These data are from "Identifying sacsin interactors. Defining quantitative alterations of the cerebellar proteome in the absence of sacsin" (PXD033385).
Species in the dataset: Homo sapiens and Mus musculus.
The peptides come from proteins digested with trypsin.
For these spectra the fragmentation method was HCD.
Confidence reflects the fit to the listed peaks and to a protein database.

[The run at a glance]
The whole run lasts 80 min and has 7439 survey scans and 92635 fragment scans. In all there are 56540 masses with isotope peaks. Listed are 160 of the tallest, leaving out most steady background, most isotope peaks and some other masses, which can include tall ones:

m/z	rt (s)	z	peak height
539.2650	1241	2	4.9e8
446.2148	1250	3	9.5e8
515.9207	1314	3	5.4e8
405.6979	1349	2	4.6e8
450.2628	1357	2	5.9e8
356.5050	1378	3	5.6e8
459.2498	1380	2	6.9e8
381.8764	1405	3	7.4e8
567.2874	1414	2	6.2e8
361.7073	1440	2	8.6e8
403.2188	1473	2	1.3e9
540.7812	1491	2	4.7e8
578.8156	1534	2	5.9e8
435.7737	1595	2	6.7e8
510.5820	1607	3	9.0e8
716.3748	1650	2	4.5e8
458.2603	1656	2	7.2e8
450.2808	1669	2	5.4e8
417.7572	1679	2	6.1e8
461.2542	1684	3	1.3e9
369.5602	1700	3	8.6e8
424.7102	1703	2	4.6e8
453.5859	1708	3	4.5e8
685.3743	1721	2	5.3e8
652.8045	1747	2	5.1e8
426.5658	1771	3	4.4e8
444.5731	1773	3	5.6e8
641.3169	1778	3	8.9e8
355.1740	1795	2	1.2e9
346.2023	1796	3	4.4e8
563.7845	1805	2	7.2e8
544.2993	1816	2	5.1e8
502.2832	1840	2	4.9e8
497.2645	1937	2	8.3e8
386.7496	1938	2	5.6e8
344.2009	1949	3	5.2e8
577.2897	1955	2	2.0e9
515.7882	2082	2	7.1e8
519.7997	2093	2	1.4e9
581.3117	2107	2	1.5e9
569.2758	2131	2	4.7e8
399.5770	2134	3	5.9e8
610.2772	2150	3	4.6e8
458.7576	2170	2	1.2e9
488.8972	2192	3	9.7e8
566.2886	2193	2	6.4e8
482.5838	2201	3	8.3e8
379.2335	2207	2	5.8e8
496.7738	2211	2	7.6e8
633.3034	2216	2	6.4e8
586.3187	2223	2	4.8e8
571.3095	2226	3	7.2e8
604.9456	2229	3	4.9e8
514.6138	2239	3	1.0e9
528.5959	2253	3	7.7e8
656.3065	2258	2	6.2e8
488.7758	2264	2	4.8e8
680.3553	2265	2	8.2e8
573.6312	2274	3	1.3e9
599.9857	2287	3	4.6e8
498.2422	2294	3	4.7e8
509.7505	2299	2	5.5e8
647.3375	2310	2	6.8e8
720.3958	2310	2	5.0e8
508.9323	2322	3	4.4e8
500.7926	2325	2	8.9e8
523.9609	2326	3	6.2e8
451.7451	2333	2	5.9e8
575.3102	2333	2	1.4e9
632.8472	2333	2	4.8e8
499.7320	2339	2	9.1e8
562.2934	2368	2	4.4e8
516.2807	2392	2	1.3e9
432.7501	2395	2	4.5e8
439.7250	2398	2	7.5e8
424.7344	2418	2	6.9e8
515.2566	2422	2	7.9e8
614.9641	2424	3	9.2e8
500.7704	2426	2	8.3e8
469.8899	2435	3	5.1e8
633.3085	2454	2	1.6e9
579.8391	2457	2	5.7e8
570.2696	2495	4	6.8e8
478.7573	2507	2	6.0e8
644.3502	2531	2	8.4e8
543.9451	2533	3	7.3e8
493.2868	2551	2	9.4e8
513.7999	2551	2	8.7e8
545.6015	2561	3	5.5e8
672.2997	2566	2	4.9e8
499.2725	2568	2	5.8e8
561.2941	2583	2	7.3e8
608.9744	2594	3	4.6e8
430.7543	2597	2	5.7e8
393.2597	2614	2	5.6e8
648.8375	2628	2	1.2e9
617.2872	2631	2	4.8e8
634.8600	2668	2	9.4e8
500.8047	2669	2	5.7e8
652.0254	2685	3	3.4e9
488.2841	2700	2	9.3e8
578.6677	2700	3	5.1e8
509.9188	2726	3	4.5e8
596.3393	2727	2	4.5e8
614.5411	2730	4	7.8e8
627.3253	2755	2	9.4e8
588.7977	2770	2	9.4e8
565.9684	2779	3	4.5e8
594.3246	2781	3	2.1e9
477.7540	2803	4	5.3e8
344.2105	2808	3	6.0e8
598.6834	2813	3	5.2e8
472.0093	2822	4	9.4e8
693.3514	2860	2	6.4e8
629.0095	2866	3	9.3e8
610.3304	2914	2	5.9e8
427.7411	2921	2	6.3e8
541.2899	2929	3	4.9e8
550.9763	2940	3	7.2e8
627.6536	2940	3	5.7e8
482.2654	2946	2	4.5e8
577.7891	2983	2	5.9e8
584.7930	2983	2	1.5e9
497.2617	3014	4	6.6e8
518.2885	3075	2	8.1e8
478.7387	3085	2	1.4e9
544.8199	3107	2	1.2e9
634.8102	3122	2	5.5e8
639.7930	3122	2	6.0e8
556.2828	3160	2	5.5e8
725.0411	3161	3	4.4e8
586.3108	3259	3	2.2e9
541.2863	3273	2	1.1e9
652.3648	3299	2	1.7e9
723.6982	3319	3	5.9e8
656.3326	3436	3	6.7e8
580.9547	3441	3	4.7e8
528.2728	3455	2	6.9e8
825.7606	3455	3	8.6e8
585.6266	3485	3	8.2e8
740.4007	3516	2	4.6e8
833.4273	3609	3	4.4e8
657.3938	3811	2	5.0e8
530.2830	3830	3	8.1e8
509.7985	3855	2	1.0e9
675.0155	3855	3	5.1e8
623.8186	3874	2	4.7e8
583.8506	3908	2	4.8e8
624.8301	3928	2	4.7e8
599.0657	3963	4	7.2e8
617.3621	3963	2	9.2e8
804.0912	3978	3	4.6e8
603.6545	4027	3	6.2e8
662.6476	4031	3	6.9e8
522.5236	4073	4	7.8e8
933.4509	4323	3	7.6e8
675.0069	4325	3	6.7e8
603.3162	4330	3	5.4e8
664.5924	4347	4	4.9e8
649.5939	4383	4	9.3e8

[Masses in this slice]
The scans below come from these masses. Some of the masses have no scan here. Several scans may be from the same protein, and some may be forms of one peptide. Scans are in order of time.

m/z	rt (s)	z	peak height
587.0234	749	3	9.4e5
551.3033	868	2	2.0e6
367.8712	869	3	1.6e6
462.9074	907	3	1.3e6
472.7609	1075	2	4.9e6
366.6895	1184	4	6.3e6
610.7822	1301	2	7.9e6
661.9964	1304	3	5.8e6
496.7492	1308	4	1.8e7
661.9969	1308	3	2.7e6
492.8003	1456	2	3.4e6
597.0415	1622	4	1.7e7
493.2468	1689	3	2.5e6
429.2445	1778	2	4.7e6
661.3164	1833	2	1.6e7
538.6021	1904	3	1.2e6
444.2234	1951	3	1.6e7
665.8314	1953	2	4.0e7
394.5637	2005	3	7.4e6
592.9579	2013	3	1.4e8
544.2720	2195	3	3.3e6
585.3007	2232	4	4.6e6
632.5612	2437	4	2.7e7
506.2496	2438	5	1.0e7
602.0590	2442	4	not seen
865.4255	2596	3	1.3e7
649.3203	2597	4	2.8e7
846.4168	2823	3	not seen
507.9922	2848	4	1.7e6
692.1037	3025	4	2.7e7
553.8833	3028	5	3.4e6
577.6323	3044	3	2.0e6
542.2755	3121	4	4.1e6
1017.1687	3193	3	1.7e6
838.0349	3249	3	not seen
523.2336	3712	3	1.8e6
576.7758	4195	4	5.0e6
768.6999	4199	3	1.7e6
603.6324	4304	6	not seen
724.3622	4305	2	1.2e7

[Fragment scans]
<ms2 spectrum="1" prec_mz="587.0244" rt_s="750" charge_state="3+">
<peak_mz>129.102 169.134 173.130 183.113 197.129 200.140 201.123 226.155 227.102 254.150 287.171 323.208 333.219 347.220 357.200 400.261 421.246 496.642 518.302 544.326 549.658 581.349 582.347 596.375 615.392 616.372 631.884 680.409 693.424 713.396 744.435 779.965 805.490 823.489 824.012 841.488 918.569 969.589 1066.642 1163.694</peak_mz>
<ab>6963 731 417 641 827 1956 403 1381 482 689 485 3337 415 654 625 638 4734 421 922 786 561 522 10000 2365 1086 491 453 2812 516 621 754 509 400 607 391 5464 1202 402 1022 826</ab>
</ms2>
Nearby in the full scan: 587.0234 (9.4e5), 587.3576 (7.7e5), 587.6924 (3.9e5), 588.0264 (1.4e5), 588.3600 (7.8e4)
Peak assignments: 129.10 = y1-H2O; 169.13 = int(PV-CO); 173.13 = a2; 183.11 = b2-H2O; 197.13 = int(PV); 200.14 = int(AK); 201.12 = b2; 226.16 = int(KP); 227.10 = int(PE); 254.15 = b3-H2O; 287.17 = int(SAK); 323.21 = int(PPK); 347.22 = b7 2+; 400.26 = b4; 421.25 = y7 2+; 496.64 = y13 3+; 581.35 = prec-NH3 3+; 582.35 = y10 2+; 596.38 = b6; 615.39 = y5; 631.88 = y11 2+; 680.41 = b13 2+; 693.42 = b7; 744.44 = y6; 779.97 = y14 2+; 823.49 = y15 2+; 841.49 = y7; 918.57 = b9; 969.59 = y8; 1066.64 = y9; 1163.69 = y10
Peptide: LSAKPVPPKPESKPRK
Match probability: 99%
Protein: High mobility group nucleosome-binding domain-containing protein 3 (Hmgn3, Q9DCB1)

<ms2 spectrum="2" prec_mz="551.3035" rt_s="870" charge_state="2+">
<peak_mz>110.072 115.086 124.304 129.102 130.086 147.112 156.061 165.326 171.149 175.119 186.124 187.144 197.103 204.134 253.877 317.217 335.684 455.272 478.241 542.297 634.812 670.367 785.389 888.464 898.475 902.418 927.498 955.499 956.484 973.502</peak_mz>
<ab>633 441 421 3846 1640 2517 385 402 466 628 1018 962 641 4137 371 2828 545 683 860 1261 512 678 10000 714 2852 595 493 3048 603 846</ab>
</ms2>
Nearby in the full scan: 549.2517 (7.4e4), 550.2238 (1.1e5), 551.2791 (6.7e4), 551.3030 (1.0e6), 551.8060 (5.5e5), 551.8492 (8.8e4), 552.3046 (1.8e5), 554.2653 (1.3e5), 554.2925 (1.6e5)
Peak assignments: 129.10 = y1-H2O; 130.09 = y1-NH3; 147.11 = y1; 186.12 = y2-H2O; 197.10 = b2-NH3; 204.13 = y2; 317.22 = y3; 335.68 = b6 2+; 455.27 = b4; 542.30 = b5; 670.37 = b6; 785.39 = b7; 888.46 = y8; 898.48 = b8; 927.50 = a9; 955.50 = b9
Peptide: GRLQSQDLGK
Match probability: 99%
Protein: Spectrin beta chain (Sptbn2, Q68FG2)

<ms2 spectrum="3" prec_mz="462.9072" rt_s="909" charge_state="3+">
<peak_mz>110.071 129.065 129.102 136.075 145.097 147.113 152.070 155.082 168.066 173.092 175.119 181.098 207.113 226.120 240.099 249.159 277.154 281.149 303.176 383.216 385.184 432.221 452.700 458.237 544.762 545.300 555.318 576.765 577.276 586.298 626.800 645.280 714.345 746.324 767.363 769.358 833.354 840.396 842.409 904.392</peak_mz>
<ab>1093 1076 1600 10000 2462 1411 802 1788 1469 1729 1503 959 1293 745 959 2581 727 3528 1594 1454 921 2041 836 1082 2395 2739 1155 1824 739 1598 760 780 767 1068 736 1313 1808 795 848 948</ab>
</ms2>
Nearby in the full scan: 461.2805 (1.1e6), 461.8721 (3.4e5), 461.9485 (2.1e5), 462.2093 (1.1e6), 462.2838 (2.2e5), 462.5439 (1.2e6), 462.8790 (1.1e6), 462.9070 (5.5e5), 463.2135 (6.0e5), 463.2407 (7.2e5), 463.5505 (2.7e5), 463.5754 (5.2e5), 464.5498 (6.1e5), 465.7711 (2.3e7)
Peak assignments: 175.12 = y1; 303.18 = y2; 432.22 = y3; 458.24 = b4; 545.30 = y4; 586.30 = b5; 714.35 = b6; 842.41 = b7
Peptide: ERTAQQQLEQR
Match probability: 99%
Protein: Ermin (Ermn, Q5EBJ4)

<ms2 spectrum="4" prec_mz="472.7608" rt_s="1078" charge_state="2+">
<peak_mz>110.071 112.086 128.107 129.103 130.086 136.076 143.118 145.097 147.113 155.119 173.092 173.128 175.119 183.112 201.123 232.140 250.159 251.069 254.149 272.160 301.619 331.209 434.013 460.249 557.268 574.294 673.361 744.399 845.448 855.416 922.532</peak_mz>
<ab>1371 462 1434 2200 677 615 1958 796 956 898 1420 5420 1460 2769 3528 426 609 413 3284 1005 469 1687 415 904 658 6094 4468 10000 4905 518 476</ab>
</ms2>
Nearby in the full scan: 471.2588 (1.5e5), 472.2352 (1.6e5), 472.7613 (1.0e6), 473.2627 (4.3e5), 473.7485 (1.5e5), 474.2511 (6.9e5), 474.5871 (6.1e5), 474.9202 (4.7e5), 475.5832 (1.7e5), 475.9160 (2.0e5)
Peak assignments: 112.09 = Imm-R-NH3; 145.10 = int(TA-CO); 173.09 = int(TA); 173.13 = a2; 175.12 = y1; 183.11 = b2-H2O; 201.12 = b2; 232.14 = y2; 254.15 = b3-H2O; 272.16 = b3; 331.21 = y3; 460.25 = y4; 557.27 = y5-NH3; 574.29 = y5; 673.36 = y6; 744.40 = y7; 845.45 = y8
Peptide: VTAVNEVGR
Match probability: 99%
Protein: Neural cell adhesion molecule L1-like protein (Chl1, P70232)

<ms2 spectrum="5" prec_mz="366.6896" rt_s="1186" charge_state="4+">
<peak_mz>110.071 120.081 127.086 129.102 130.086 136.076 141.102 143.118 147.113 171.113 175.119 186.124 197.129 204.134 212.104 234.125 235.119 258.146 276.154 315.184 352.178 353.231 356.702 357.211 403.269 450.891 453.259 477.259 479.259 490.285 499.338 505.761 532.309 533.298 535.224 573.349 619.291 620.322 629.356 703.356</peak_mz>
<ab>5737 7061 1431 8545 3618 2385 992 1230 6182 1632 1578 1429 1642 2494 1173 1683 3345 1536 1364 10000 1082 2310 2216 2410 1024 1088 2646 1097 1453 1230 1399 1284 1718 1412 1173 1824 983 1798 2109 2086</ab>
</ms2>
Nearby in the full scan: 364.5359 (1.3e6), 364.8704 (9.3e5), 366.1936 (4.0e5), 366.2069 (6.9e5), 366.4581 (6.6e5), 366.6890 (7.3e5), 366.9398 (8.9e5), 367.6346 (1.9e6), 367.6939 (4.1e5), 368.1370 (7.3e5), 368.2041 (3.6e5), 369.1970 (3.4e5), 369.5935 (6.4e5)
Peak assignments: 110.07 = Imm-H; 120.08 = Imm-F; 129.10 = y1-H2O; 130.09 = y1-NH3; 147.11 = y1; 186.12 = y2-H2O; 204.13 = y2; 235.12 = y6 3+; 352.18 = y6 2+; 450.89 = y12 3+; 477.26 = y8 2+; 479.26 = y4; 505.76 = y9 2+; 535.22 = int(PNEGH); 703.36 = y6
Peptide: IPNEGHISHFQGK
Match probability: 99%
Protein: Neural cell adhesion molecule L1-like protein (Chl1, P70232)

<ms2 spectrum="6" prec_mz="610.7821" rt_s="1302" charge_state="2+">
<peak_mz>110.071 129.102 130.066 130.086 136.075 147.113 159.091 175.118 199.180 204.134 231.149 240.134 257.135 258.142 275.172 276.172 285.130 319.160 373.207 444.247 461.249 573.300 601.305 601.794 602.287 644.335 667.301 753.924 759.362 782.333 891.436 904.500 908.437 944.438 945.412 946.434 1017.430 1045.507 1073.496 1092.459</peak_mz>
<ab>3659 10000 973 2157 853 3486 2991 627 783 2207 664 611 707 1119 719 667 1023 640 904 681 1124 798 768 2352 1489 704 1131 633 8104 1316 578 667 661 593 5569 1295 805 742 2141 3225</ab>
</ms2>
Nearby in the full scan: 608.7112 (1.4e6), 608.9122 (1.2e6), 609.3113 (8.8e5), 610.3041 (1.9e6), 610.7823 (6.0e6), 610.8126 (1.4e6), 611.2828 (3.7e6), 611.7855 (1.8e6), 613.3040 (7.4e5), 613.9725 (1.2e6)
Peak assignments: 129.10 = y1-H2O; 130.09 = y1-NH3; 136.08 = Imm-Y; 147.11 = y1; 204.13 = y2; 276.17 = b2; 319.16 = y3; 667.30 = y6; 782.33 = y7; 1017.43 = b8; 1092.46 = y9
Peptide: KFYDANYDGK
Match probability: 99%
Protein: Microtubule-associated protein RP/EB family member 2 (Mapre2, Q8R001)

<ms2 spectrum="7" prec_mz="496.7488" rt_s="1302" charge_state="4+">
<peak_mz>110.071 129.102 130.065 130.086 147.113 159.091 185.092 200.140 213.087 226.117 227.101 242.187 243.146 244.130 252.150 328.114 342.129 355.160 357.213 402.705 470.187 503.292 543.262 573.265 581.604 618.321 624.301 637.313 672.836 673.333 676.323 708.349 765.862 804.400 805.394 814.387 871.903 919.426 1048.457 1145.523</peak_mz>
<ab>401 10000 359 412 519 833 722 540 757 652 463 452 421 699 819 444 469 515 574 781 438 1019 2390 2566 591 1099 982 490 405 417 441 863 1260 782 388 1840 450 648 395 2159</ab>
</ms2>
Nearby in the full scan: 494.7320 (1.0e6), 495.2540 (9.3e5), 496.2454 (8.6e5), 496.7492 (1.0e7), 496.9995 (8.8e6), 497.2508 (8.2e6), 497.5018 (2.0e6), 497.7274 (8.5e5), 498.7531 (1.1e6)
Peak assignments: 129.10 = y1-H2O; 130.09 = y1-NH3; 147.11 = y1; 159.09 = Imm-W; 185.09 = int(DP-CO); 200.14 = y2-H2O; 213.09 = int(DP); 227.10 = int(PE); 242.19 = b2; 243.15 = y4-H2O 2+; 244.13 = int(KD); 252.15 = y4 2+; 328.11 = int(DPD); 342.13 = int(PED); 355.16 = int(PDAA); 357.21 = b3; 402.71 = y6 2+; 503.29 = y4; 543.26 = y14 3+; 573.27 = y9 2+; 581.60 = y15 3+; 618.32 = y5; 624.30 = y16 3+; 637.31 = y10 2+; 672.84 = y11 2+; 673.33 = y11 2+ iso1; 708.35 = y12 2+; 765.86 = y13 2+; 804.40 = y6; 814.39 = y14 2+; 871.90 = y15 2+; 919.43 = y7; 1145.52 = y9
Peptide: IKDPDAAKPEDWDERAK
Match probability: 99%
Protein: Calreticulin (Calr, P14211)

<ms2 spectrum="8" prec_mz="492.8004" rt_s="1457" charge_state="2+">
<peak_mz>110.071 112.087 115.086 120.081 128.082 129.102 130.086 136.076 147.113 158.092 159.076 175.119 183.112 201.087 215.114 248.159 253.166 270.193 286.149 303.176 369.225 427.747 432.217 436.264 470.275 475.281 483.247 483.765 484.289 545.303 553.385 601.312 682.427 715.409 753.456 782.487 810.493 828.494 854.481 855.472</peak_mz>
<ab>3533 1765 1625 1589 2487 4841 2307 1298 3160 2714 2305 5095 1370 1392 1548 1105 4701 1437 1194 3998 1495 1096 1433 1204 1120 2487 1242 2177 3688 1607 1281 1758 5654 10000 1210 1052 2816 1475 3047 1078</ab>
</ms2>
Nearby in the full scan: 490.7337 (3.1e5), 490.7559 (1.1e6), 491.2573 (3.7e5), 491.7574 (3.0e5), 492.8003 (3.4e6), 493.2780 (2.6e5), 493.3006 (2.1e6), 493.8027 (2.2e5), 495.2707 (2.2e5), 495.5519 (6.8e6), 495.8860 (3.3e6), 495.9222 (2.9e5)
Peak assignments: 112.09 = Imm-R-NH3; 158.09 = y1-NH3; 175.12 = y1; 201.09 = int(EA); 215.11 = y2-NH3; 253.17 = b2-NH3; 270.19 = b2; 286.15 = y3-NH3; 303.18 = y3; 427.75 = y8-NH3 2+; 432.22 = y4; 436.26 = y8 2+; 484.29 = prec-NH3 2+; 545.30 = y5; 553.39 = b5; 682.43 = b6; 715.41 = y7; 753.46 = b7; 782.49 = a8; 810.49 = b8; 854.48 = y8-NH3
Peptide: IRGLLEAGR
Match probability: 99%
Protein: Spectrin beta chain (Sptbn2, Q68FG2)

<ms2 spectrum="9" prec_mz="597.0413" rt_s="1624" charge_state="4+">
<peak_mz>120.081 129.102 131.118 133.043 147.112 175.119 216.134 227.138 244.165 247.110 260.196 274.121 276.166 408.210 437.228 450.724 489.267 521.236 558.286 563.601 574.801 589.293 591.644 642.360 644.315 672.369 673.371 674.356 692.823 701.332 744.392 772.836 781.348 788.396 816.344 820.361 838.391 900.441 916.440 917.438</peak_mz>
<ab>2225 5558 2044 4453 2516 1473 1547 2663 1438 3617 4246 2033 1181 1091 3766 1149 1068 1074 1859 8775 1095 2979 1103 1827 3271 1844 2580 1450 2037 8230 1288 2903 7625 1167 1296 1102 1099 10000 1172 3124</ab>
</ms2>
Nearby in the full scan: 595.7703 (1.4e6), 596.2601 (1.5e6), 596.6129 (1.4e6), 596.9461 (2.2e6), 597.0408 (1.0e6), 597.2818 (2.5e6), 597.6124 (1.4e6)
Peak assignments: 120.08 = Imm-F; 133.04 = Imm-C(cam); 175.12 = y1; 589.29 = b9 2+; 820.36 = y6
Peptide: LRDNREQQHFLQDC(cam)QELR
Match probability: 60%
Protein: Spectrin beta chain (Sptbn2, Q68FG2), if the peptide is right

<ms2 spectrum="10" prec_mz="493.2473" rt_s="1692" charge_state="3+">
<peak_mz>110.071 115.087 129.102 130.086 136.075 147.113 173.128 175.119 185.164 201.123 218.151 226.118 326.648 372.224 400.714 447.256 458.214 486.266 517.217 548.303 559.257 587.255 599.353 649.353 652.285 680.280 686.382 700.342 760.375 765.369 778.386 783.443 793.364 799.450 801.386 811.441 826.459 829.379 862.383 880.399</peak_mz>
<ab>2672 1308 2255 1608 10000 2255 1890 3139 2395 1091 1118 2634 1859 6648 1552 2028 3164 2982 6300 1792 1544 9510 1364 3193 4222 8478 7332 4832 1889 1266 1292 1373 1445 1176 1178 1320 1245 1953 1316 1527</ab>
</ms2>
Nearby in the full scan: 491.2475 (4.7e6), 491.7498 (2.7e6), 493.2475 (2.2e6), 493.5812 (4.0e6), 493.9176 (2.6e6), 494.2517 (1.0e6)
Peak assignments: 129.10 = y1-H2O; 130.09 = y1-NH3; 147.11 = y1; 201.12 = y2-NH3; 218.15 = y2; 447.26 = y4; 458.21 = b3; 548.30 = y5; 587.26 = b4; 649.35 = y6; 700.34 = b5; 760.38 = y7-H2O; 778.39 = y7; 801.39 = a6; 829.38 = b6
Peptide: RWDELETTTQAK
Match probability: 99%
Protein: Spectrin beta chain (Sptbn2, Q68FG2)

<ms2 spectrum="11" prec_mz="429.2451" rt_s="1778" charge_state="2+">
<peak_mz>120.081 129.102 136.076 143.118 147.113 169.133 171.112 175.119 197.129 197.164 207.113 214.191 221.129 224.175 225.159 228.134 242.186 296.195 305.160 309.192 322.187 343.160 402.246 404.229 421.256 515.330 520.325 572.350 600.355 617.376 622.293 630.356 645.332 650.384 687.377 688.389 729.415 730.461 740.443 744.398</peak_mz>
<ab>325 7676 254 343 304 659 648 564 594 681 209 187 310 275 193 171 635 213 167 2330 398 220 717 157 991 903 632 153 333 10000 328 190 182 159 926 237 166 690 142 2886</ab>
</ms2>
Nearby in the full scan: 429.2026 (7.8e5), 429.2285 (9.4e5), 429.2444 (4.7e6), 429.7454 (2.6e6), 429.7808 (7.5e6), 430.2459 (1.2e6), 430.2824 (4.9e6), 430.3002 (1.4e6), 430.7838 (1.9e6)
Peak assignments: 143.12 = a2; 171.11 = b2; 228.13 = b3; 343.16 = b4; 402.25 = y4; 515.33 = y5; 630.36 = y6; 687.38 = y7; 744.40 = y8
Peptide: LGGDLGARV
Match probability: 99%
Protein: Transmembrane protein 200B (Tmem200b, D3Z0P8)

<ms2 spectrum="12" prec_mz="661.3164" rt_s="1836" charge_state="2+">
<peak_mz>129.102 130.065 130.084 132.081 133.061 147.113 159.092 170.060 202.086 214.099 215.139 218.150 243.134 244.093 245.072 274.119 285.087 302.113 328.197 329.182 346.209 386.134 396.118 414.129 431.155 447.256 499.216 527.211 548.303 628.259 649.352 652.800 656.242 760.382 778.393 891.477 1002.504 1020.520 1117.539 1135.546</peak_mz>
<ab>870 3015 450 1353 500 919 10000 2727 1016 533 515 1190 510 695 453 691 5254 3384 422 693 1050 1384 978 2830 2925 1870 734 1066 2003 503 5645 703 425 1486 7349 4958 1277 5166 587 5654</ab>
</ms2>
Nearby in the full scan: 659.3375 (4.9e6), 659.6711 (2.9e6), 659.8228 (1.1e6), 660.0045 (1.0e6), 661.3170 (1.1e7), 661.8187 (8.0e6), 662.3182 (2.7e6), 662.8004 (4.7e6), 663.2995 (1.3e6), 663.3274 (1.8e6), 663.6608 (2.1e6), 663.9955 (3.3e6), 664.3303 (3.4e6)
Compared with scan 10, the neutral mass is about 156.10 Da lighter. Shared peaks include that scan's y1, y2, y4, y5, y6 and y7. Shifted by that mass: that scan's b3 to 302.11 (b2 here), b4 to 431.16 (b3 here).
Peak assignments: 129.10 = y1-H2O; 130.08 = y1-NH3; 147.11 = y1; 159.09 = Imm-W; 215.14 = int(EL-CO); 218.15 = y2; 243.13 = int(EL); 274.12 = a2; 302.11 = b2; 328.20 = y3-H2O; 329.18 = y3-NH3; 346.21 = y3; 431.16 = b3; 447.26 = y4; 548.30 = y5; 649.35 = y6; 652.80 = prec-NH3 2+; 760.38 = y7-H2O; 778.39 = y7; 891.48 = y8; 1002.50 = y9-H2O; 1020.52 = y9; 1117.54 = y10-H2O; 1135.55 = y10
Peptide: WDELETTTQAK
Match probability: 99%
Protein: Spectrin beta chain (Sptbn2, Q68FG2)

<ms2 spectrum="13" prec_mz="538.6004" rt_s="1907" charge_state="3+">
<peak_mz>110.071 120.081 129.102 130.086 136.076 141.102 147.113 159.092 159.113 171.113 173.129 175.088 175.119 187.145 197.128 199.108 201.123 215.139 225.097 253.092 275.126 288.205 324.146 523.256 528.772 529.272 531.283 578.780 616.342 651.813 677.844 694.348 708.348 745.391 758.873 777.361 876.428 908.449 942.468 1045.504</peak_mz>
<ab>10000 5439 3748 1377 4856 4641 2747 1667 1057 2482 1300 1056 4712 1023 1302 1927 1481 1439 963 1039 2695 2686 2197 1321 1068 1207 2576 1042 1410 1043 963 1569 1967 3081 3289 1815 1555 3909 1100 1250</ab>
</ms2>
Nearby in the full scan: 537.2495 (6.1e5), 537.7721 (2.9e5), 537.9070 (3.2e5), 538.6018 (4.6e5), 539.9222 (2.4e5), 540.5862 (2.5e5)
Peak assignments: 110.07 = Imm-H; 136.08 = Imm-Y; 171.11 = a2; 175.12 = y1; 187.15 = int(TL-CO); 197.13 = int(TL-H2O); 199.11 = b2; 215.14 = int(TL); 523.26 = y8 2+; 578.78 = y9-NH3 2+; 616.34 = y5; 651.81 = y10 2+; 708.35 = y11 2+; 745.39 = y6; 758.87 = y12 2+; 908.45 = y7; 1045.50 = y8
Peptide: PTLEQHYEELQAR
Match probability: 99%
Protein: Spectrin beta chain (Sptbn2, Q68FG2)

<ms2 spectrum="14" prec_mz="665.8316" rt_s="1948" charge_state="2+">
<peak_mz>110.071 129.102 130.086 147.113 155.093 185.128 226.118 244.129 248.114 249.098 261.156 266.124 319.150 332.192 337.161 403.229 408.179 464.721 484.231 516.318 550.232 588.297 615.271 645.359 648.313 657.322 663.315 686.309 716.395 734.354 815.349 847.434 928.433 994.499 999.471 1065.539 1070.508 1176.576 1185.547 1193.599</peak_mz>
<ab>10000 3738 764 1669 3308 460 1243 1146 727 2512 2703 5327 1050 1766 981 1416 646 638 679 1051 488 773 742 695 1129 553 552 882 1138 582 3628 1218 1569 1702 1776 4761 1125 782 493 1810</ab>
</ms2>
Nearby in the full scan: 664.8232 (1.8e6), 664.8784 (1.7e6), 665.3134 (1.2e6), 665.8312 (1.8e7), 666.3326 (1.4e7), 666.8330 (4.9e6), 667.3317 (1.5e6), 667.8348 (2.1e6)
Peak assignments: 110.07 = Imm-H; 129.10 = y1-H2O; 130.09 = y1-NH3; 147.11 = y1; 185.13 = int(LA); 244.13 = y2-NH3; 248.11 = b2-H2O; 249.10 = b2-NH3; 261.16 = y2; 266.12 = b2; 319.15 = b3-H2O; 332.19 = y3; 337.16 = b3; 403.23 = y4; 408.18 = b7 2+; 464.72 = b8 2+; 484.23 = b4; 516.32 = y5; 588.30 = y11-H2O 2+; 615.27 = b5; 645.36 = y6; 657.32 = prec-NH3 2+; 686.31 = b6; 716.40 = y7; 815.35 = b7; 847.43 = y8; 928.43 = b8; 994.50 = y9; 999.47 = b9; 1065.54 = y10; 1070.51 = b10; 1176.58 = y11-NH3; 1193.60 = y11
Peptide: HQAFMAELAANK
Match probability: 99%
Protein: Spectrin beta chain (Sptbn2, Q68FG2)

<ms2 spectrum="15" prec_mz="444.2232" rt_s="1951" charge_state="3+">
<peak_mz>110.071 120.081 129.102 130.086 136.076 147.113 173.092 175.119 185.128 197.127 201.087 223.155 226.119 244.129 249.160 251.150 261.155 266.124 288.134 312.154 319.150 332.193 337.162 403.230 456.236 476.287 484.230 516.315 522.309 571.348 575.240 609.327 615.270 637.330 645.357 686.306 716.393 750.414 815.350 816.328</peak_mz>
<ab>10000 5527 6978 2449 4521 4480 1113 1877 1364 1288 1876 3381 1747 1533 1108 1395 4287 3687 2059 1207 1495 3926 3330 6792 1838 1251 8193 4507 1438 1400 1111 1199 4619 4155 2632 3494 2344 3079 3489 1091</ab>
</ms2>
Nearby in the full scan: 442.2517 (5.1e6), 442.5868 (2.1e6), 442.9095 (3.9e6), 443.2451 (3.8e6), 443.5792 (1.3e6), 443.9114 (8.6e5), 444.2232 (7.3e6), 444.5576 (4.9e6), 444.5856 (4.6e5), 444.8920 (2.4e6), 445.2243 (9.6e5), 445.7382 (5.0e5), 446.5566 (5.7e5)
Same neutral mass as scan 14, at another charge and at about the same time. Recurring here: that scan's b7, y1, y2, y3, y4, y5, y6 and y7.
Peak assignments: 110.07 = Imm-H; 120.08 = Imm-F; 129.10 = y1-H2O; 130.09 = y1-NH3; 147.11 = y1; 173.09 = int(AE-CO); 185.13 = int(LA); 201.09 = int(AE); 244.13 = y2-NH3; 261.16 = y2; 266.12 = b2; 319.15 = b3-H2O; 332.19 = y3; 337.16 = b3; 403.23 = y4; 456.24 = a4; 484.23 = b4; 516.32 = y5; 615.27 = b5; 645.36 = y6; 686.31 = b6; 716.39 = y7; 815.35 = b7
Peptide: HQAFMAELAANK
Match probability: 99%
Protein: Spectrin beta chain (Sptbn2, Q68FG2)

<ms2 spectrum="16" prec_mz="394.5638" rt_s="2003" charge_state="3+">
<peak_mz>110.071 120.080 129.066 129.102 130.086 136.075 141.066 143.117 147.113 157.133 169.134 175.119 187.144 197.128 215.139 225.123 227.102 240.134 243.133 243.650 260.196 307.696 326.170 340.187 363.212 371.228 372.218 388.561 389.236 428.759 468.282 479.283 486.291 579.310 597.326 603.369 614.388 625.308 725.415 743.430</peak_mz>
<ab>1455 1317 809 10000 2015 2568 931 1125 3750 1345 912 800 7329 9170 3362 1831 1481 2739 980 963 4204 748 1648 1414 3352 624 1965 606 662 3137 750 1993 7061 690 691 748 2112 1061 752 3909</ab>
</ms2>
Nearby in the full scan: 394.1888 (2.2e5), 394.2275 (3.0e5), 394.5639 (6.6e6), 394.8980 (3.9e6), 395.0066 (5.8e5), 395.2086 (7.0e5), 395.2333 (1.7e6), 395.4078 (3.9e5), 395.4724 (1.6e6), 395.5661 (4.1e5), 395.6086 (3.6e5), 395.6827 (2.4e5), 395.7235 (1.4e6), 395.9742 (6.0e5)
Peak assignments: 129.10 = y1-H2O; 130.09 = y1-NH3; 147.11 = y1; 187.14 = int(LT-CO); 197.13 = a2; 215.14 = int(LT); 225.12 = b2; 227.10 = int(PE); 243.13 = int(LE); 243.65 = y4 2+; 260.20 = y2; 307.70 = y5 2+; 326.17 = b3; 340.19 = b6-NH3 2+; 363.21 = y6-H2O 2+; 371.23 = y3-H2O; 372.22 = y6 2+; 388.56 = prec-H2O 3+; 389.24 = y3; 428.76 = y7 2+; 468.28 = y4-H2O; 479.28 = y8 2+; 486.29 = y4; 614.39 = y5; 725.42 = y6-H2O; 743.43 = y6
Peptide: (pyro)-ELTLEKPELK
Match probability: 75%
Protein: Spectrin beta chain (Sptbn2, Q68FG2), if the peptide is right

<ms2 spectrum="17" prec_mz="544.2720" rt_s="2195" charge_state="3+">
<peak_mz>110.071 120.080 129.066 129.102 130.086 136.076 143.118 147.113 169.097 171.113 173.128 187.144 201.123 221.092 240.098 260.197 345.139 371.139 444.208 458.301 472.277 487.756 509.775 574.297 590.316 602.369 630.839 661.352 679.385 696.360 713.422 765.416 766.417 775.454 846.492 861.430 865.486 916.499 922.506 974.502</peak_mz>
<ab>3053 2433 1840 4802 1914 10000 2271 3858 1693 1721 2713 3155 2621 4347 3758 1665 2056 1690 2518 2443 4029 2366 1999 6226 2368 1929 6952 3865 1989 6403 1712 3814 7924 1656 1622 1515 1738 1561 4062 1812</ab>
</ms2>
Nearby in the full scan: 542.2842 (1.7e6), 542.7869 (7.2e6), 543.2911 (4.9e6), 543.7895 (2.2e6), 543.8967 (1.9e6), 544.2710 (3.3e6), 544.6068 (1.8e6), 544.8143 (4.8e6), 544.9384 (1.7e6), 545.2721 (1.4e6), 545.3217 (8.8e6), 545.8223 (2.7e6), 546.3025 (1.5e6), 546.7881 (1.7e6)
Peak assignments: 129.10 = y1-H2O; 130.09 = y1-NH3; 147.11 = y1; 240.10 = b2; 371.14 = b3; 509.78 = y8 2+; 574.30 = y9 2+; 630.84 = y10 2+; 696.36 = y11 2+
Peptide: (pyro)-QQMLEREMAVREK
Match probability: 99%
Protein: Spectrin beta chain (Sptbn2, Q68FG2)

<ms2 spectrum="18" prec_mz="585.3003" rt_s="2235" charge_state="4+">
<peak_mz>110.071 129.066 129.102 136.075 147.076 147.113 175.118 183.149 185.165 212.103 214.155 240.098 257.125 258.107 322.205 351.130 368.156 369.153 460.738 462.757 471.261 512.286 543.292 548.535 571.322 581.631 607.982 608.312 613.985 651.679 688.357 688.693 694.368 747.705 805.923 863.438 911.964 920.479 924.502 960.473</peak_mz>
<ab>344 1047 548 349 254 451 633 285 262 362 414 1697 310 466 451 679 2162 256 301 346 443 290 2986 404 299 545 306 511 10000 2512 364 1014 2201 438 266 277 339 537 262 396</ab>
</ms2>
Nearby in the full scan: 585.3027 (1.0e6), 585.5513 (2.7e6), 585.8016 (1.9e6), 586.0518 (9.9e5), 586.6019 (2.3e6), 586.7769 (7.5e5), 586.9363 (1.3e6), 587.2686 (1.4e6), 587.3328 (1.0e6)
Peak assignments: 175.12 = y1; 240.10 = b2-H2O; 257.13 = int(QQ); 258.11 = b2; 322.21 = y5 2+; 368.16 = b3-H2O; 543.29 = y15 3+; 571.32 = y10 2+; 581.63 = y16 3+; 613.99 = y17 3+; 651.68 = y18 3+; 694.37 = y19 3+; 805.92 = y15-NH3 2+; 863.44 = y16-NH3 2+; 911.96 = y17-NH3 2+; 920.48 = y17 2+
Peptide: Q(deam)QQLPDGTGRDLNAAEALQRR
Match probability: 55%
Not ruled out: QQQ(deam)LPDGTGRDLNAAEALQRR 20%; QQ(deam)QLPDGTGRDLNAAEALQRR 10%
Protein: Spectrin beta chain (Sptbn2, Q68FG2)

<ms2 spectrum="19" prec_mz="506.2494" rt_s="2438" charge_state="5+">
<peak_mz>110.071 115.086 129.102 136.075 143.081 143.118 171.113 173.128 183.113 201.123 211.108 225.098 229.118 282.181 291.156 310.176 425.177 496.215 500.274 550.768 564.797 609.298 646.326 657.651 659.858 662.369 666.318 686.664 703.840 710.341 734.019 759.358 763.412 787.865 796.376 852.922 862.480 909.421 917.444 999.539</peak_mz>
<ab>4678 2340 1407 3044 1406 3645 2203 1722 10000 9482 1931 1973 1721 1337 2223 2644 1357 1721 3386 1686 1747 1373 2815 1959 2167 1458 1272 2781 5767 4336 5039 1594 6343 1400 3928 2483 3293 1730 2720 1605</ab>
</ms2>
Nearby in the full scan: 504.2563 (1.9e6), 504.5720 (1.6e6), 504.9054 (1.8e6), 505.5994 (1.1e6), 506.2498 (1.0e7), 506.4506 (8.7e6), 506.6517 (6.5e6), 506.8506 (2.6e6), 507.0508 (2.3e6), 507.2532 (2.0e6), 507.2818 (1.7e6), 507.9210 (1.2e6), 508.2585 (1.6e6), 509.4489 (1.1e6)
Peak assignments: 110.07 = Imm-H; 115.09 = int(AA-CO); 129.10 = y1-H2O; 136.08 = Imm-Y; 143.08 = int(AA); 143.12 = int(VA-CO); 171.11 = int(VA); 201.12 = a2; 211.11 = b2-H2O; 225.10 = int(SH); 229.12 = b2; 310.18 = b3-H2O; 425.18 = int(ASHE); 500.27 = y8 2+; 564.80 = y9 2+; 646.33 = y10 2+; 657.65 = y16 3+; 662.37 = y5; 686.66 = y17 3+; 703.84 = y11 2+; 710.34 = y18 3+; 734.02 = y19 3+; 759.36 = y12-NH3 2+; 763.41 = y6; 787.87 = y13-NH3 2+; 796.38 = y13 2+; 852.92 = y14 2+; 862.48 = y7; 917.44 = y15 2+; 999.54 = y8
Peptide: EVVAASHELGQDYEHVTMLRDK
Match probability: 99%
Protein: Spectrin beta chain (Sptbn2, Q68FG2)

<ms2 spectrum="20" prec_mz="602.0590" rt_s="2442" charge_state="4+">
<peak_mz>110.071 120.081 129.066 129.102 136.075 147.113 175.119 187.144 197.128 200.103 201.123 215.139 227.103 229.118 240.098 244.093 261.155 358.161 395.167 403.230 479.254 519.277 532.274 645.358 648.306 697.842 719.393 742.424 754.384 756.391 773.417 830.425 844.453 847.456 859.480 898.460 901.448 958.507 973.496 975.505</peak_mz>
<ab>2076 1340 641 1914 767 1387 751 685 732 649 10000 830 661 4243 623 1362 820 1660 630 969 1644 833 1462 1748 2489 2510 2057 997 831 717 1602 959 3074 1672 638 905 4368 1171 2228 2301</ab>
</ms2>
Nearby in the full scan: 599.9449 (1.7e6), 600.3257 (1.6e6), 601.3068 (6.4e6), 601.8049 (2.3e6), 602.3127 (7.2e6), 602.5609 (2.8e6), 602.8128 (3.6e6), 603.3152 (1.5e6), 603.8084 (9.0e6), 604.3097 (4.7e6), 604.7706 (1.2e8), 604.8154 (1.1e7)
Peak assignments: 110.07 = Imm-H; 175.12 = y1; 187.14 = a2; 197.13 = b2-H2O; 215.14 = b2; 395.17 = int(AEGH); 648.31 = y13 2+; 697.84 = y14 2+; 754.38 = y15 2+; 898.46 = b8; 901.45 = y9
Peptide: LTLEQGQQLVAEGHPGANQASTR
Match probability: 90%
Protein: Spectrin beta chain (Sptbn2, Q68FG2)
Likely also present: DLEAQIEAANK [z=2] - 147.11 = y1; 229.12 = b2; 261.16 = y2; 358.16 = b3; 403.23 = y4; 532.27 = y5; 645.36 = y6; 773.42 = y7; 844.45 = y8; 973.50 = y9

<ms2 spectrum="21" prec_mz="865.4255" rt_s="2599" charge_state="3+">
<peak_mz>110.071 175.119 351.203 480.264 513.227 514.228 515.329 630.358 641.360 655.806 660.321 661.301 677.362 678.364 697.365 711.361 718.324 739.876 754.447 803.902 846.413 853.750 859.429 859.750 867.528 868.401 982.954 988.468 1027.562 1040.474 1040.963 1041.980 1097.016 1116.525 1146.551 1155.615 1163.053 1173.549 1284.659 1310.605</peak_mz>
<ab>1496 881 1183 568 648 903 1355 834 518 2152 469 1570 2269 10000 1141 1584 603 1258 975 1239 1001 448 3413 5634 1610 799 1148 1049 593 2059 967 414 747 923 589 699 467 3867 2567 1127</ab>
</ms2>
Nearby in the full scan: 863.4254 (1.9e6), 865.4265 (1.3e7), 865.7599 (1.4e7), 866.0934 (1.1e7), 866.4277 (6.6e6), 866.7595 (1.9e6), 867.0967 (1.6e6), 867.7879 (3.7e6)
Peak assignments: 110.07 = Imm-H; 175.12 = y1; 515.33 = y4; 630.36 = y5; 641.36 = b5; 655.81 = y11 2+; 711.36 = b11 2+; 739.88 = b12 2+; 754.45 = b6; 803.90 = b13 2+; 859.43 = y7; 859.75 = prec-NH3 3+; 867.53 = b7; 982.95 = b16 2+; 988.47 = y8; 1027.56 = b8; 1040.47 = b17 2+; 1041.98 = y17 2+; 1097.02 = b18 2+; 1116.53 = y9; 1146.55 = b19 2+; 1155.62 = b9; 1163.05 = y19 2+; 1173.55 = y10; 1284.66 = b10; 1310.61 = y11
Peptide: LREIELLC(cam)QEHGQENDDLVQR
Match probability: 99%
Protein: Microtubule-associated protein RP/EB family member 2 (Mapre2, Q8R001)

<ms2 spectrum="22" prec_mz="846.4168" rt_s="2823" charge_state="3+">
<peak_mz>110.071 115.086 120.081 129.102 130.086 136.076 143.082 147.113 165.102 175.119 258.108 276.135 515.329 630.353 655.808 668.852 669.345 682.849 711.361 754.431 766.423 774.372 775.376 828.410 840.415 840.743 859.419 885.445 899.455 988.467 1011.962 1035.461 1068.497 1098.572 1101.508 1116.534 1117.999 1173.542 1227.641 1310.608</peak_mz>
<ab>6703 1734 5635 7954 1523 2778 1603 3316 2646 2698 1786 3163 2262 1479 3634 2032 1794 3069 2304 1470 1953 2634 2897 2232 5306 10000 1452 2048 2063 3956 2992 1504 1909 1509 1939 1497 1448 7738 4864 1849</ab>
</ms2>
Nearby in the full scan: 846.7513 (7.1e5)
Against scan 21, the neutral mass is about 57.03 Da lighter. Shared peaks include that scan's y4, y5, y7, y8, y9, y10, y11 and y11 2+. Moved by the same mass, divided by the ion's charge: scan 21's b10 to 1227.64, b11 2+ to 682.85, b12 2+ to 711.36, b17 2+ to 1011.96, b18 2+ to 1068.50.
Peak assignments: 110.07 = Imm-H; 175.12 = y1; 258.11 = int(QE); 515.33 = y4; 630.35 = y5; 655.81 = y11 2+; 682.85 = b11 2+; 711.36 = b12 2+; 754.43 = b6; 840.42 = prec-H2O 3+; 840.74 = prec-NH3 3+; 859.42 = y7; 988.47 = y8; 1011.96 = b17 2+; 1068.50 = b18 2+; 1116.53 = y9; 1173.54 = y10; 1227.64 = b10; 1310.61 = y11
Peptide: LREIELLCQEHGQENDDLVQR
Match probability: 99%
Protein: Microtubule-associated protein RP/EB family member 2 (Mapre2, Q8R001)

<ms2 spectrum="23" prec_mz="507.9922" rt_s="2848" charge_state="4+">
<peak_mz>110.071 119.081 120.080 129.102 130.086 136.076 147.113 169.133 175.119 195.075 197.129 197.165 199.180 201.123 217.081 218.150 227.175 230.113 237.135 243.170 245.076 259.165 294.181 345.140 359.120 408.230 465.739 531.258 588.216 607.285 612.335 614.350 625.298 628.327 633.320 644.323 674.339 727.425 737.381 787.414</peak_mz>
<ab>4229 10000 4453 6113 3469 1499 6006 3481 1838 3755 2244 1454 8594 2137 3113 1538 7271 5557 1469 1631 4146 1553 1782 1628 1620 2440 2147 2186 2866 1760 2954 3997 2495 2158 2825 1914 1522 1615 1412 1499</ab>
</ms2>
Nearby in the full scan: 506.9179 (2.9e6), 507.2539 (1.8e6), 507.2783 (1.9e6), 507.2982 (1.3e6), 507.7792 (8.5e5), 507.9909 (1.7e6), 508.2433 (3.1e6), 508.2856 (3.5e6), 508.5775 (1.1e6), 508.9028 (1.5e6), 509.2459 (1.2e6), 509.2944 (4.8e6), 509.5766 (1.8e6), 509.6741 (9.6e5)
Peak assignments: 120.08 = Imm-F; 175.12 = y1; 408.23 = y7 2+; 465.74 = y8 2+; 531.26 = y9 2+; 625.30 = y11 2+; 633.32 = b5
Peptide: KLEDFM(ox)STMDANGERIR
Match probability: 90%
Protein: Spectrin beta chain (Sptbn2, Q68FG2)

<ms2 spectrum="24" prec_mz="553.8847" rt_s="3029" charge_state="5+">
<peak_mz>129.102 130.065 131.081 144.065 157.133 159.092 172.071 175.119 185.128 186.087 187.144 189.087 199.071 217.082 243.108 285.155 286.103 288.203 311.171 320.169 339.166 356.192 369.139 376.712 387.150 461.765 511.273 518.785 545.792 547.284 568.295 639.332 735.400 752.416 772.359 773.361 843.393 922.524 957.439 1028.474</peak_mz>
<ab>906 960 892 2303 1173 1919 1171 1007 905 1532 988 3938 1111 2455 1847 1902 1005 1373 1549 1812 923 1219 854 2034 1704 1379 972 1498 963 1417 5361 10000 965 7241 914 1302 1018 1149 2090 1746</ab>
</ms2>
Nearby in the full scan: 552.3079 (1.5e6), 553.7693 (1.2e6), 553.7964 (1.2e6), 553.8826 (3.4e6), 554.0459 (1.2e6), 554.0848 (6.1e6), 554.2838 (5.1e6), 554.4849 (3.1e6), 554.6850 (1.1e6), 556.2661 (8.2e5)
Peak assignments: 157.13 = int(AL-CO); 172.07 = int(NG); 175.12 = y1; 185.13 = int(AL); 186.09 = int(GQ); 189.09 = a2; 199.07 = b2-H2O; 217.08 = b2; 243.11 = int(ANG); 285.16 = int(NGL); 286.10 = b3-H2O; 320.17 = y7 2+; 356.19 = int(LANG); 376.71 = y8 2+; 387.15 = b4-H2O; 461.77 = y10 2+; 511.27 = y5; 518.79 = y11 2+; 545.79 = y12-NH3 2+; 568.30 = y6; 639.33 = y7; 752.42 = y8; 773.36 = b15 2+; 922.52 = y10
Peptide: DTSTIGQERVDSANALANGLIAGGHAAR
Match probability: 90%
Protein: Spectrin beta chain (Sptbn2, Q68FG2)

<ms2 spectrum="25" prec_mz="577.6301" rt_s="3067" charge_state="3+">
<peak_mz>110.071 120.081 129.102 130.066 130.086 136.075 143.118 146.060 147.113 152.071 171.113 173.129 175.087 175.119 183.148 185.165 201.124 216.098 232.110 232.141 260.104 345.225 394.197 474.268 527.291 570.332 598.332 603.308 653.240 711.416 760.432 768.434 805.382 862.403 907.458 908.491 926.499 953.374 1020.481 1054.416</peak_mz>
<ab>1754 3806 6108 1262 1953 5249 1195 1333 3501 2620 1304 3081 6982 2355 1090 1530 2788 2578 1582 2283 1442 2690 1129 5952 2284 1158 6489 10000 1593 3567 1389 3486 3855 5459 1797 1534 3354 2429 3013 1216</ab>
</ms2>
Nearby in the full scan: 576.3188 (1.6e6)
Peak assignments: 143.12 = int(LG-CO); 171.11 = int(LG); 175.12 = y1; 216.10 = int(GTG); 232.14 = y2; 260.10 = int(GW(ox)); 345.23 = y3; 394.20 = y6-H2O 2+; 474.27 = y4; 527.29 = b4; 570.33 = a5; 598.33 = b5; 603.31 = y5; 711.42 = b6; 768.43 = b7; 805.38 = y6; 862.40 = y7; 908.49 = b9-H2O; 926.50 = b9; 1020.48 = y9
Peptide: QRLEALGTGW(ox)EELGR
Match probability: 90%
Protein: Spectrin beta chain (Sptbn2, Q68FG2)

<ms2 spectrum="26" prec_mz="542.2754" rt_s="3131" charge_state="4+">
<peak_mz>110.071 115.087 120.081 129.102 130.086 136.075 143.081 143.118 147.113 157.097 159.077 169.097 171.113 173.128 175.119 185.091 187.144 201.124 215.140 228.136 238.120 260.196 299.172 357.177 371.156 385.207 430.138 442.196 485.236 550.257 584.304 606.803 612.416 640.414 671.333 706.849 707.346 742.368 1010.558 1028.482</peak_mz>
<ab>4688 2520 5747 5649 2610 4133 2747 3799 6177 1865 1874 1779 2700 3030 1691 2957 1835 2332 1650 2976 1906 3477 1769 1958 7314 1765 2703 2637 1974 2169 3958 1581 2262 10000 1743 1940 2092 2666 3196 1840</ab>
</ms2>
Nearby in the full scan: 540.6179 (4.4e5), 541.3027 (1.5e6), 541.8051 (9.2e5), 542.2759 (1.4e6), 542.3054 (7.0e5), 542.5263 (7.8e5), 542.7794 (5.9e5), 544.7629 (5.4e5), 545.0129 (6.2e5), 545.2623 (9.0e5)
Peak assignments: 110.07 = Imm-H; 129.10 = y1-H2O; 130.09 = y1-NH3; 136.08 = Imm-Y; 147.11 = y1; 228.14 = b2; 260.20 = y2; 299.17 = b3; 357.18 = int(AVDA); 385.21 = int(VDAV); 550.26 = y9 2+; 584.30 = b6; 606.80 = y10 2+; 671.33 = y11 2+; 706.85 = y12 2+; 707.35 = y12 2+ iso1; 742.37 = y13 2+; 1028.48 = y8
Peptide: VQAVDAVAAELAAEHYH(ox)DIK
Match probability: 35%
Not ruled out: VQAVDAVAAELAAEH(ox)YHDIK 35%
Protein: Spectrin beta chain (Sptbn2, Q68FG2), if the peptide is right

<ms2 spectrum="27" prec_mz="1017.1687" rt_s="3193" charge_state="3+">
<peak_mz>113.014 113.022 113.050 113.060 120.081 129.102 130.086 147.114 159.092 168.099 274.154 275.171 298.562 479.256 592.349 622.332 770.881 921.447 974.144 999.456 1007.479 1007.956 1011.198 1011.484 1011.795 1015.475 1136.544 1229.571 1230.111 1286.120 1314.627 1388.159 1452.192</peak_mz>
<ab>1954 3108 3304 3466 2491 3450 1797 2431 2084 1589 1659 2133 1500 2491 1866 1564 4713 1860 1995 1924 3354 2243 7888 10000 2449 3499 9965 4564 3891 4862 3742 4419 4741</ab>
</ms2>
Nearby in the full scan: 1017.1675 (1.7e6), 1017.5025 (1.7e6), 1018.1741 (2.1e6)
Peak assignments: 120.08 = Imm-F; 129.10 = y1-H2O; 130.09 = y1-NH3; 147.11 = y1; 159.09 = Imm-W; 275.17 = y2; 479.26 = y4; 592.35 = y5; 770.88 = b13 2+; 1011.48 = prec-NH3 3+; 1015.48 = b18 2+; 1136.54 = b20 2+; 1229.57 = b21 2+; 1286.12 = b22 2+; 1314.63 = b23 2+; 1388.16 = b24 2+; 1452.19 = b25 2+
Peptide: ERTAQQQLEQRGDASTTEIEWLGFQK
Match probability: 90%
Protein: Ermin (Ermn, Q5EBJ4)

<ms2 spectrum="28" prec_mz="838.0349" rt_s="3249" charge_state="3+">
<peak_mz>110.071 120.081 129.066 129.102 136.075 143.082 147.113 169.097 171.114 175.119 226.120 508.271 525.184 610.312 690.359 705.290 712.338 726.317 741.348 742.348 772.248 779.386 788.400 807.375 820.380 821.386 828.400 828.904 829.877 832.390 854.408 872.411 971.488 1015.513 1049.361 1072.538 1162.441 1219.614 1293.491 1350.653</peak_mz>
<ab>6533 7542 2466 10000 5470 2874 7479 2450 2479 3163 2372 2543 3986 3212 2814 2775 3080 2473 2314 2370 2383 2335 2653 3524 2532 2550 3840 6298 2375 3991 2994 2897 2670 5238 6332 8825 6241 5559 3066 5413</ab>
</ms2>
Peak assignments: 110.07 = Imm-H; 120.08 = Imm-F; 129.10 = y1-H2O; 136.08 = Imm-Y; 147.11 = y1; 508.27 = y10 2+; 525.18 = b9 2+; 610.31 = y12 2+; 690.36 = y7; 772.25 = b7; 1015.51 = y10; 1049.36 = b9; 1072.54 = y11; 1162.44 = b10; 1219.61 = y12; 1293.49 = b11; 1350.65 = y13
Peptide: DMHGDSEYNIMFGPDICGPGTKK
Match probability: 90%
Protein: Calreticulin (Calr, P14211)

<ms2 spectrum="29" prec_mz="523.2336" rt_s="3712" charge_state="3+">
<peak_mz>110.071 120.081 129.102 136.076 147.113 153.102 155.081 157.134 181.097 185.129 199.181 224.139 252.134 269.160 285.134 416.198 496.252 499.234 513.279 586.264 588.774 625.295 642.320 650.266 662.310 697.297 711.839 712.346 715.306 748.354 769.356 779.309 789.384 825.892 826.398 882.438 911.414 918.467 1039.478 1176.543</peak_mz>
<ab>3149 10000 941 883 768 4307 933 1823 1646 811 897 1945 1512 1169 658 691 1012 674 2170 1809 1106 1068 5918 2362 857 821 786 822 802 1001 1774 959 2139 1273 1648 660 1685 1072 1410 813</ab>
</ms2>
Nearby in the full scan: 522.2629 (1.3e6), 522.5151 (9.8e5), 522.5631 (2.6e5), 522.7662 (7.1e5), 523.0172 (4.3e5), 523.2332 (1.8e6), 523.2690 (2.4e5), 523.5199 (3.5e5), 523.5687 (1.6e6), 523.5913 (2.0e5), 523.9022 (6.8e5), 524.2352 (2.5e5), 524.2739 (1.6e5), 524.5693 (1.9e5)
Peak assignments: 110.07 = Imm-H; 120.08 = Imm-F; 269.16 = y2; 416.20 = y3; 496.25 = b4-NH3; 499.23 = y4-CH4SO; 513.28 = b4; 586.26 = y5-CH4SO; 625.30 = b5-NH3; 642.32 = b5; 650.27 = y5; 715.31 = y6-CH4SO; 779.31 = y6; 789.38 = b6
Peptide: QRIDEFESM(ox)M(ox)HL
Match probability: 99%
Protein: Ermin (Ermn, Q5EBJ4)

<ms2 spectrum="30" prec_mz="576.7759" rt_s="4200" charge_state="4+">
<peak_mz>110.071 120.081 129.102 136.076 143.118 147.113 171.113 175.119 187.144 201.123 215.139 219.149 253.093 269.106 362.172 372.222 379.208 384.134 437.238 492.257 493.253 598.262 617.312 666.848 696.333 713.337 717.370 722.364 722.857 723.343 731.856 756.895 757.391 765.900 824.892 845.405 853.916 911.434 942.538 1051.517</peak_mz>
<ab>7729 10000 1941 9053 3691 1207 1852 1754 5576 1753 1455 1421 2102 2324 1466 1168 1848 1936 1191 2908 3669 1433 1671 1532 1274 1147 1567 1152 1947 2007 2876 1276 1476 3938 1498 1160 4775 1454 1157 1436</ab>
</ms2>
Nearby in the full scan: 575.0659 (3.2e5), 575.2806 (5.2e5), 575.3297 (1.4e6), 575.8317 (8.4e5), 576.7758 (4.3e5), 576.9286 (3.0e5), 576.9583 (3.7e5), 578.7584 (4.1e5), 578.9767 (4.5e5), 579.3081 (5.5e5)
Peak assignments: 110.07 = Imm-H; 120.08 = Imm-F; 136.08 = Imm-Y; 175.12 = y1; 187.14 = a2; 215.14 = b2; 253.09 = int(HD); 269.11 = int(MH); 379.21 = y3; 384.13 = int(MHD); 493.25 = y4; 598.26 = b5; 696.33 = y11 2+; 713.34 = y6; 723.34 = y12-NH3 2+; 731.86 = y12 2+; 824.89 = b14 2+; 845.41 = y14-NH3 2+; 853.92 = y14 2+; 911.43 = y15 2+
Peptide: TIMHDPFAMRPFFGYNFGR
Match probability: 99%
Protein: Phosphoenolpyruvate carboxykinase [GTP], mitochondrial (Pck2, Q8BH04)

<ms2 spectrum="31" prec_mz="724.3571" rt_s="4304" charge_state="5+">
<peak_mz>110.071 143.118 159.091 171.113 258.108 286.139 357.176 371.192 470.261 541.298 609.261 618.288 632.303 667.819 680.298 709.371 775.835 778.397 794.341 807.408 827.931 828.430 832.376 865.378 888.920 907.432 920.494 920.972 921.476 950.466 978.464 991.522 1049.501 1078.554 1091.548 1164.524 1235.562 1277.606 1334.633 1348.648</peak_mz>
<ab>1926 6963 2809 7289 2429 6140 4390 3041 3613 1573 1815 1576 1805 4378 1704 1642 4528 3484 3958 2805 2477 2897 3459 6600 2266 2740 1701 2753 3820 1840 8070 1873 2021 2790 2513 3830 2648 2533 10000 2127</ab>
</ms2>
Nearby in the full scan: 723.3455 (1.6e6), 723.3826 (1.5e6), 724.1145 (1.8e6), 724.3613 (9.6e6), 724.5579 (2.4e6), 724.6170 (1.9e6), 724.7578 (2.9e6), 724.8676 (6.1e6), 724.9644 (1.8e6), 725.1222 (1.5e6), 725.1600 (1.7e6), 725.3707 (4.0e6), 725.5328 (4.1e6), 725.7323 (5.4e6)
Peak assignments: 110.07 = Imm-H; 159.09 = Imm-W; 258.11 = b2; 775.84 = b12 2+; 778.40 = y14 2+; 827.93 = y15 2+; 828.43 = y15 2+ iso1; 832.38 = b13 2+; 888.92 = b14 2+; 920.97 = y16 2+; 921.48 = y16 2+ iso1
Peptide: EQHQFHRDVEDEILWVTERLPMASSLEHGK selected as M+1
Match probability: 60%
Protein: Spectrin beta chain (Sptbn2, Q68FG2), if the peptide is right

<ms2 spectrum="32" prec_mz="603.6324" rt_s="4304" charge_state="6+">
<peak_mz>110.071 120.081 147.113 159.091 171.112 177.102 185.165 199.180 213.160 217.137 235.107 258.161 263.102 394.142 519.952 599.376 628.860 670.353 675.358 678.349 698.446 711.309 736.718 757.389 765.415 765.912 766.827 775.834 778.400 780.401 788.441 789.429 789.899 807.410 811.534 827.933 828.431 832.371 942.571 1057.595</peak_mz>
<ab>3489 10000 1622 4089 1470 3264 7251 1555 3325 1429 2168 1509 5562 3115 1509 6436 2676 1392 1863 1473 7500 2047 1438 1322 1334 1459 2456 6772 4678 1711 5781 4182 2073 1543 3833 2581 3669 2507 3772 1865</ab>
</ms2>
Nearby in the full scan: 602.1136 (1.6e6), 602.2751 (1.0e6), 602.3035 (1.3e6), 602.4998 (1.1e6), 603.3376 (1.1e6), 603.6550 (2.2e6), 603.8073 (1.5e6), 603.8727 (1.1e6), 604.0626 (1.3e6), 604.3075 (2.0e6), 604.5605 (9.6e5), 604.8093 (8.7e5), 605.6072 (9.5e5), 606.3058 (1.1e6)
Peak assignments: 110.07 = Imm-H; 120.08 = Imm-F; 147.11 = y1; 159.09 = Imm-W; 670.35 = y6; 711.31 = b11 2+; 757.39 = y7; 766.83 = b12-H2O 2+; 775.83 = b12 2+; 778.40 = y14 2+; 827.93 = y15 2+; 828.43 = y8; 832.37 = b13 2+
Peptide: EQHQFHRDVEDEILWVTERLPMASSLEHGK
Match probability: 90%
Protein: Spectrin beta chain (Sptbn2, Q68FG2)

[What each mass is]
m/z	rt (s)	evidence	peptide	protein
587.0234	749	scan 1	LSAKPVPPKPESKPRK	Hmgn3
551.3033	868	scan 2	GRLQSQDLGK	Sptbn2
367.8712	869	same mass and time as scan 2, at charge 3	GRLQSQDLGK	Sptbn2
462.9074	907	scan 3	ERTAQQQLEQR	Ermn
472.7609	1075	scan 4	VTAVNEVGR	Chl1
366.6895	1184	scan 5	IPNEGHISHFQGK	Chl1
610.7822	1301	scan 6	KFYDANYDGK	Mapre2
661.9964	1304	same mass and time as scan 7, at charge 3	IKDPDAAKPEDWDERAK	Calr
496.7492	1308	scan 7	IKDPDAAKPEDWDERAK	Calr
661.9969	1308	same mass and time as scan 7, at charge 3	IKDPDAAKPEDWDERAK	Calr
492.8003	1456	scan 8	IRGLLEAGR	Sptbn2
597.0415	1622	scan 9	LRDNREQQHFLQDC(cam)QELR (uncertain)	Sptbn2, if the peptide is right
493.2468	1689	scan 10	RWDELETTTQAK	Sptbn2
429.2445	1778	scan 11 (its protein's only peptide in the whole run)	LGGDLGARV	Tmem200b (rests on one peptide)
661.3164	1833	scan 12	WDELETTTQAK	Sptbn2
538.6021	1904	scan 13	PTLEQHYEELQAR	Sptbn2
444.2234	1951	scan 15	HQAFMAELAANK	Sptbn2
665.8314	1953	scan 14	HQAFMAELAANK	Sptbn2
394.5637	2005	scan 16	(pyro)-ELTLEKPELK (uncertain)	Sptbn2, if the peptide is right
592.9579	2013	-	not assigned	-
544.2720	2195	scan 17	(pyro)-QQMLEREMAVREK	Sptbn2
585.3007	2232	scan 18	Q(deam)QQLPDGTGRDLNAAEALQRR (site uncertain)	Sptbn2
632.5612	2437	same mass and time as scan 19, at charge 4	EVVAASHELGQDYEHVTMLRDK	Sptbn2
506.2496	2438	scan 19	EVVAASHELGQDYEHVTMLRDK	Sptbn2
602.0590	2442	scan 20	LTLEQGQQLVAEGHPGANQASTR	Sptbn2
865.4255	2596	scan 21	LREIELLC(cam)QEHGQENDDLVQR	Mapre2
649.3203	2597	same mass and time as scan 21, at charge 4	LREIELLC(cam)QEHGQENDDLVQR	Mapre2
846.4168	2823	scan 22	LREIELLCQEHGQENDDLVQR	Mapre2
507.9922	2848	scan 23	KLEDFM(ox)STMDANGERIR	Sptbn2
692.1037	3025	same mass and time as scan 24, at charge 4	DTSTIGQERVDSANALANGLIAGGHAAR	Sptbn2
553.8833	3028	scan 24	DTSTIGQERVDSANALANGLIAGGHAAR	Sptbn2
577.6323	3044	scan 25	QRLEALGTGW(ox)EELGR	Sptbn2
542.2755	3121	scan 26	VQAVDAVAAELAAEHYH(ox)DIK (only a guess)	Sptbn2, if the peptide is right
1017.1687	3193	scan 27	ERTAQQQLEQRGDASTTEIEWLGFQK	Ermn
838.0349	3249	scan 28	DMHGDSEYNIMFGPDICGPGTKK	Calr
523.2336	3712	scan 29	QRIDEFESM(ox)M(ox)HL	Ermn
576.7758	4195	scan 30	TIMHDPFAMRPFFGYNFGR	Pck2
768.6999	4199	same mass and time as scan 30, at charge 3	TIMHDPFAMRPFFGYNFGR	Pck2
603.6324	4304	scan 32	EQHQFHRDVEDEILWVTERLPMASSLEHGK	Sptbn2
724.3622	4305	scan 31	EQHQFHRDVEDEILWVTERLPMASSLEHGK selected as M+1 (uncertain)	Sptbn2, if the peptide is right

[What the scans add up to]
- Scans 2, 8, 10, 12, 13, 14, 15, 17, 18, 19, 20, 23, 24, 25 and 32: 14 peptides of Spectrin beta chain (Sptbn2, Q68FG2). These scans cover residues 552-561, 699-721, 828-840, 1145-1159, 1213-1236, 1319-1330, 1364-1375, 1425-1437, 1489-1518, 1714-1735, 1742-1769 and 1821-1841 of its 2388 residues. Scans 9, 16, 26 and 31 may belong here too.
- Scans 3, 27 and 29: 3 peptides of Ermin (Ermn, Q5EBJ4). These scans cover residues 132-157 and 270-281 of its 281 residues.
- Scans 4 and 5: 2 peptides of Neural cell adhesion molecule L1-like protein (Chl1, P70232). These scans cover residues 94-106 and 686-694 of its 1209 residues.
- Scans 6, 21 and 22: 2 peptides of Microtubule-associated protein RP/EB family member 2 (Mapre2, Q8R001). These scans cover residues 155-164 and 271-291 of its 326 residues.
- Scans 7 and 28: 2 peptides of Calreticulin (Calr, P14211). These scans cover residues 121-143 and 208-224 of its 416 residues.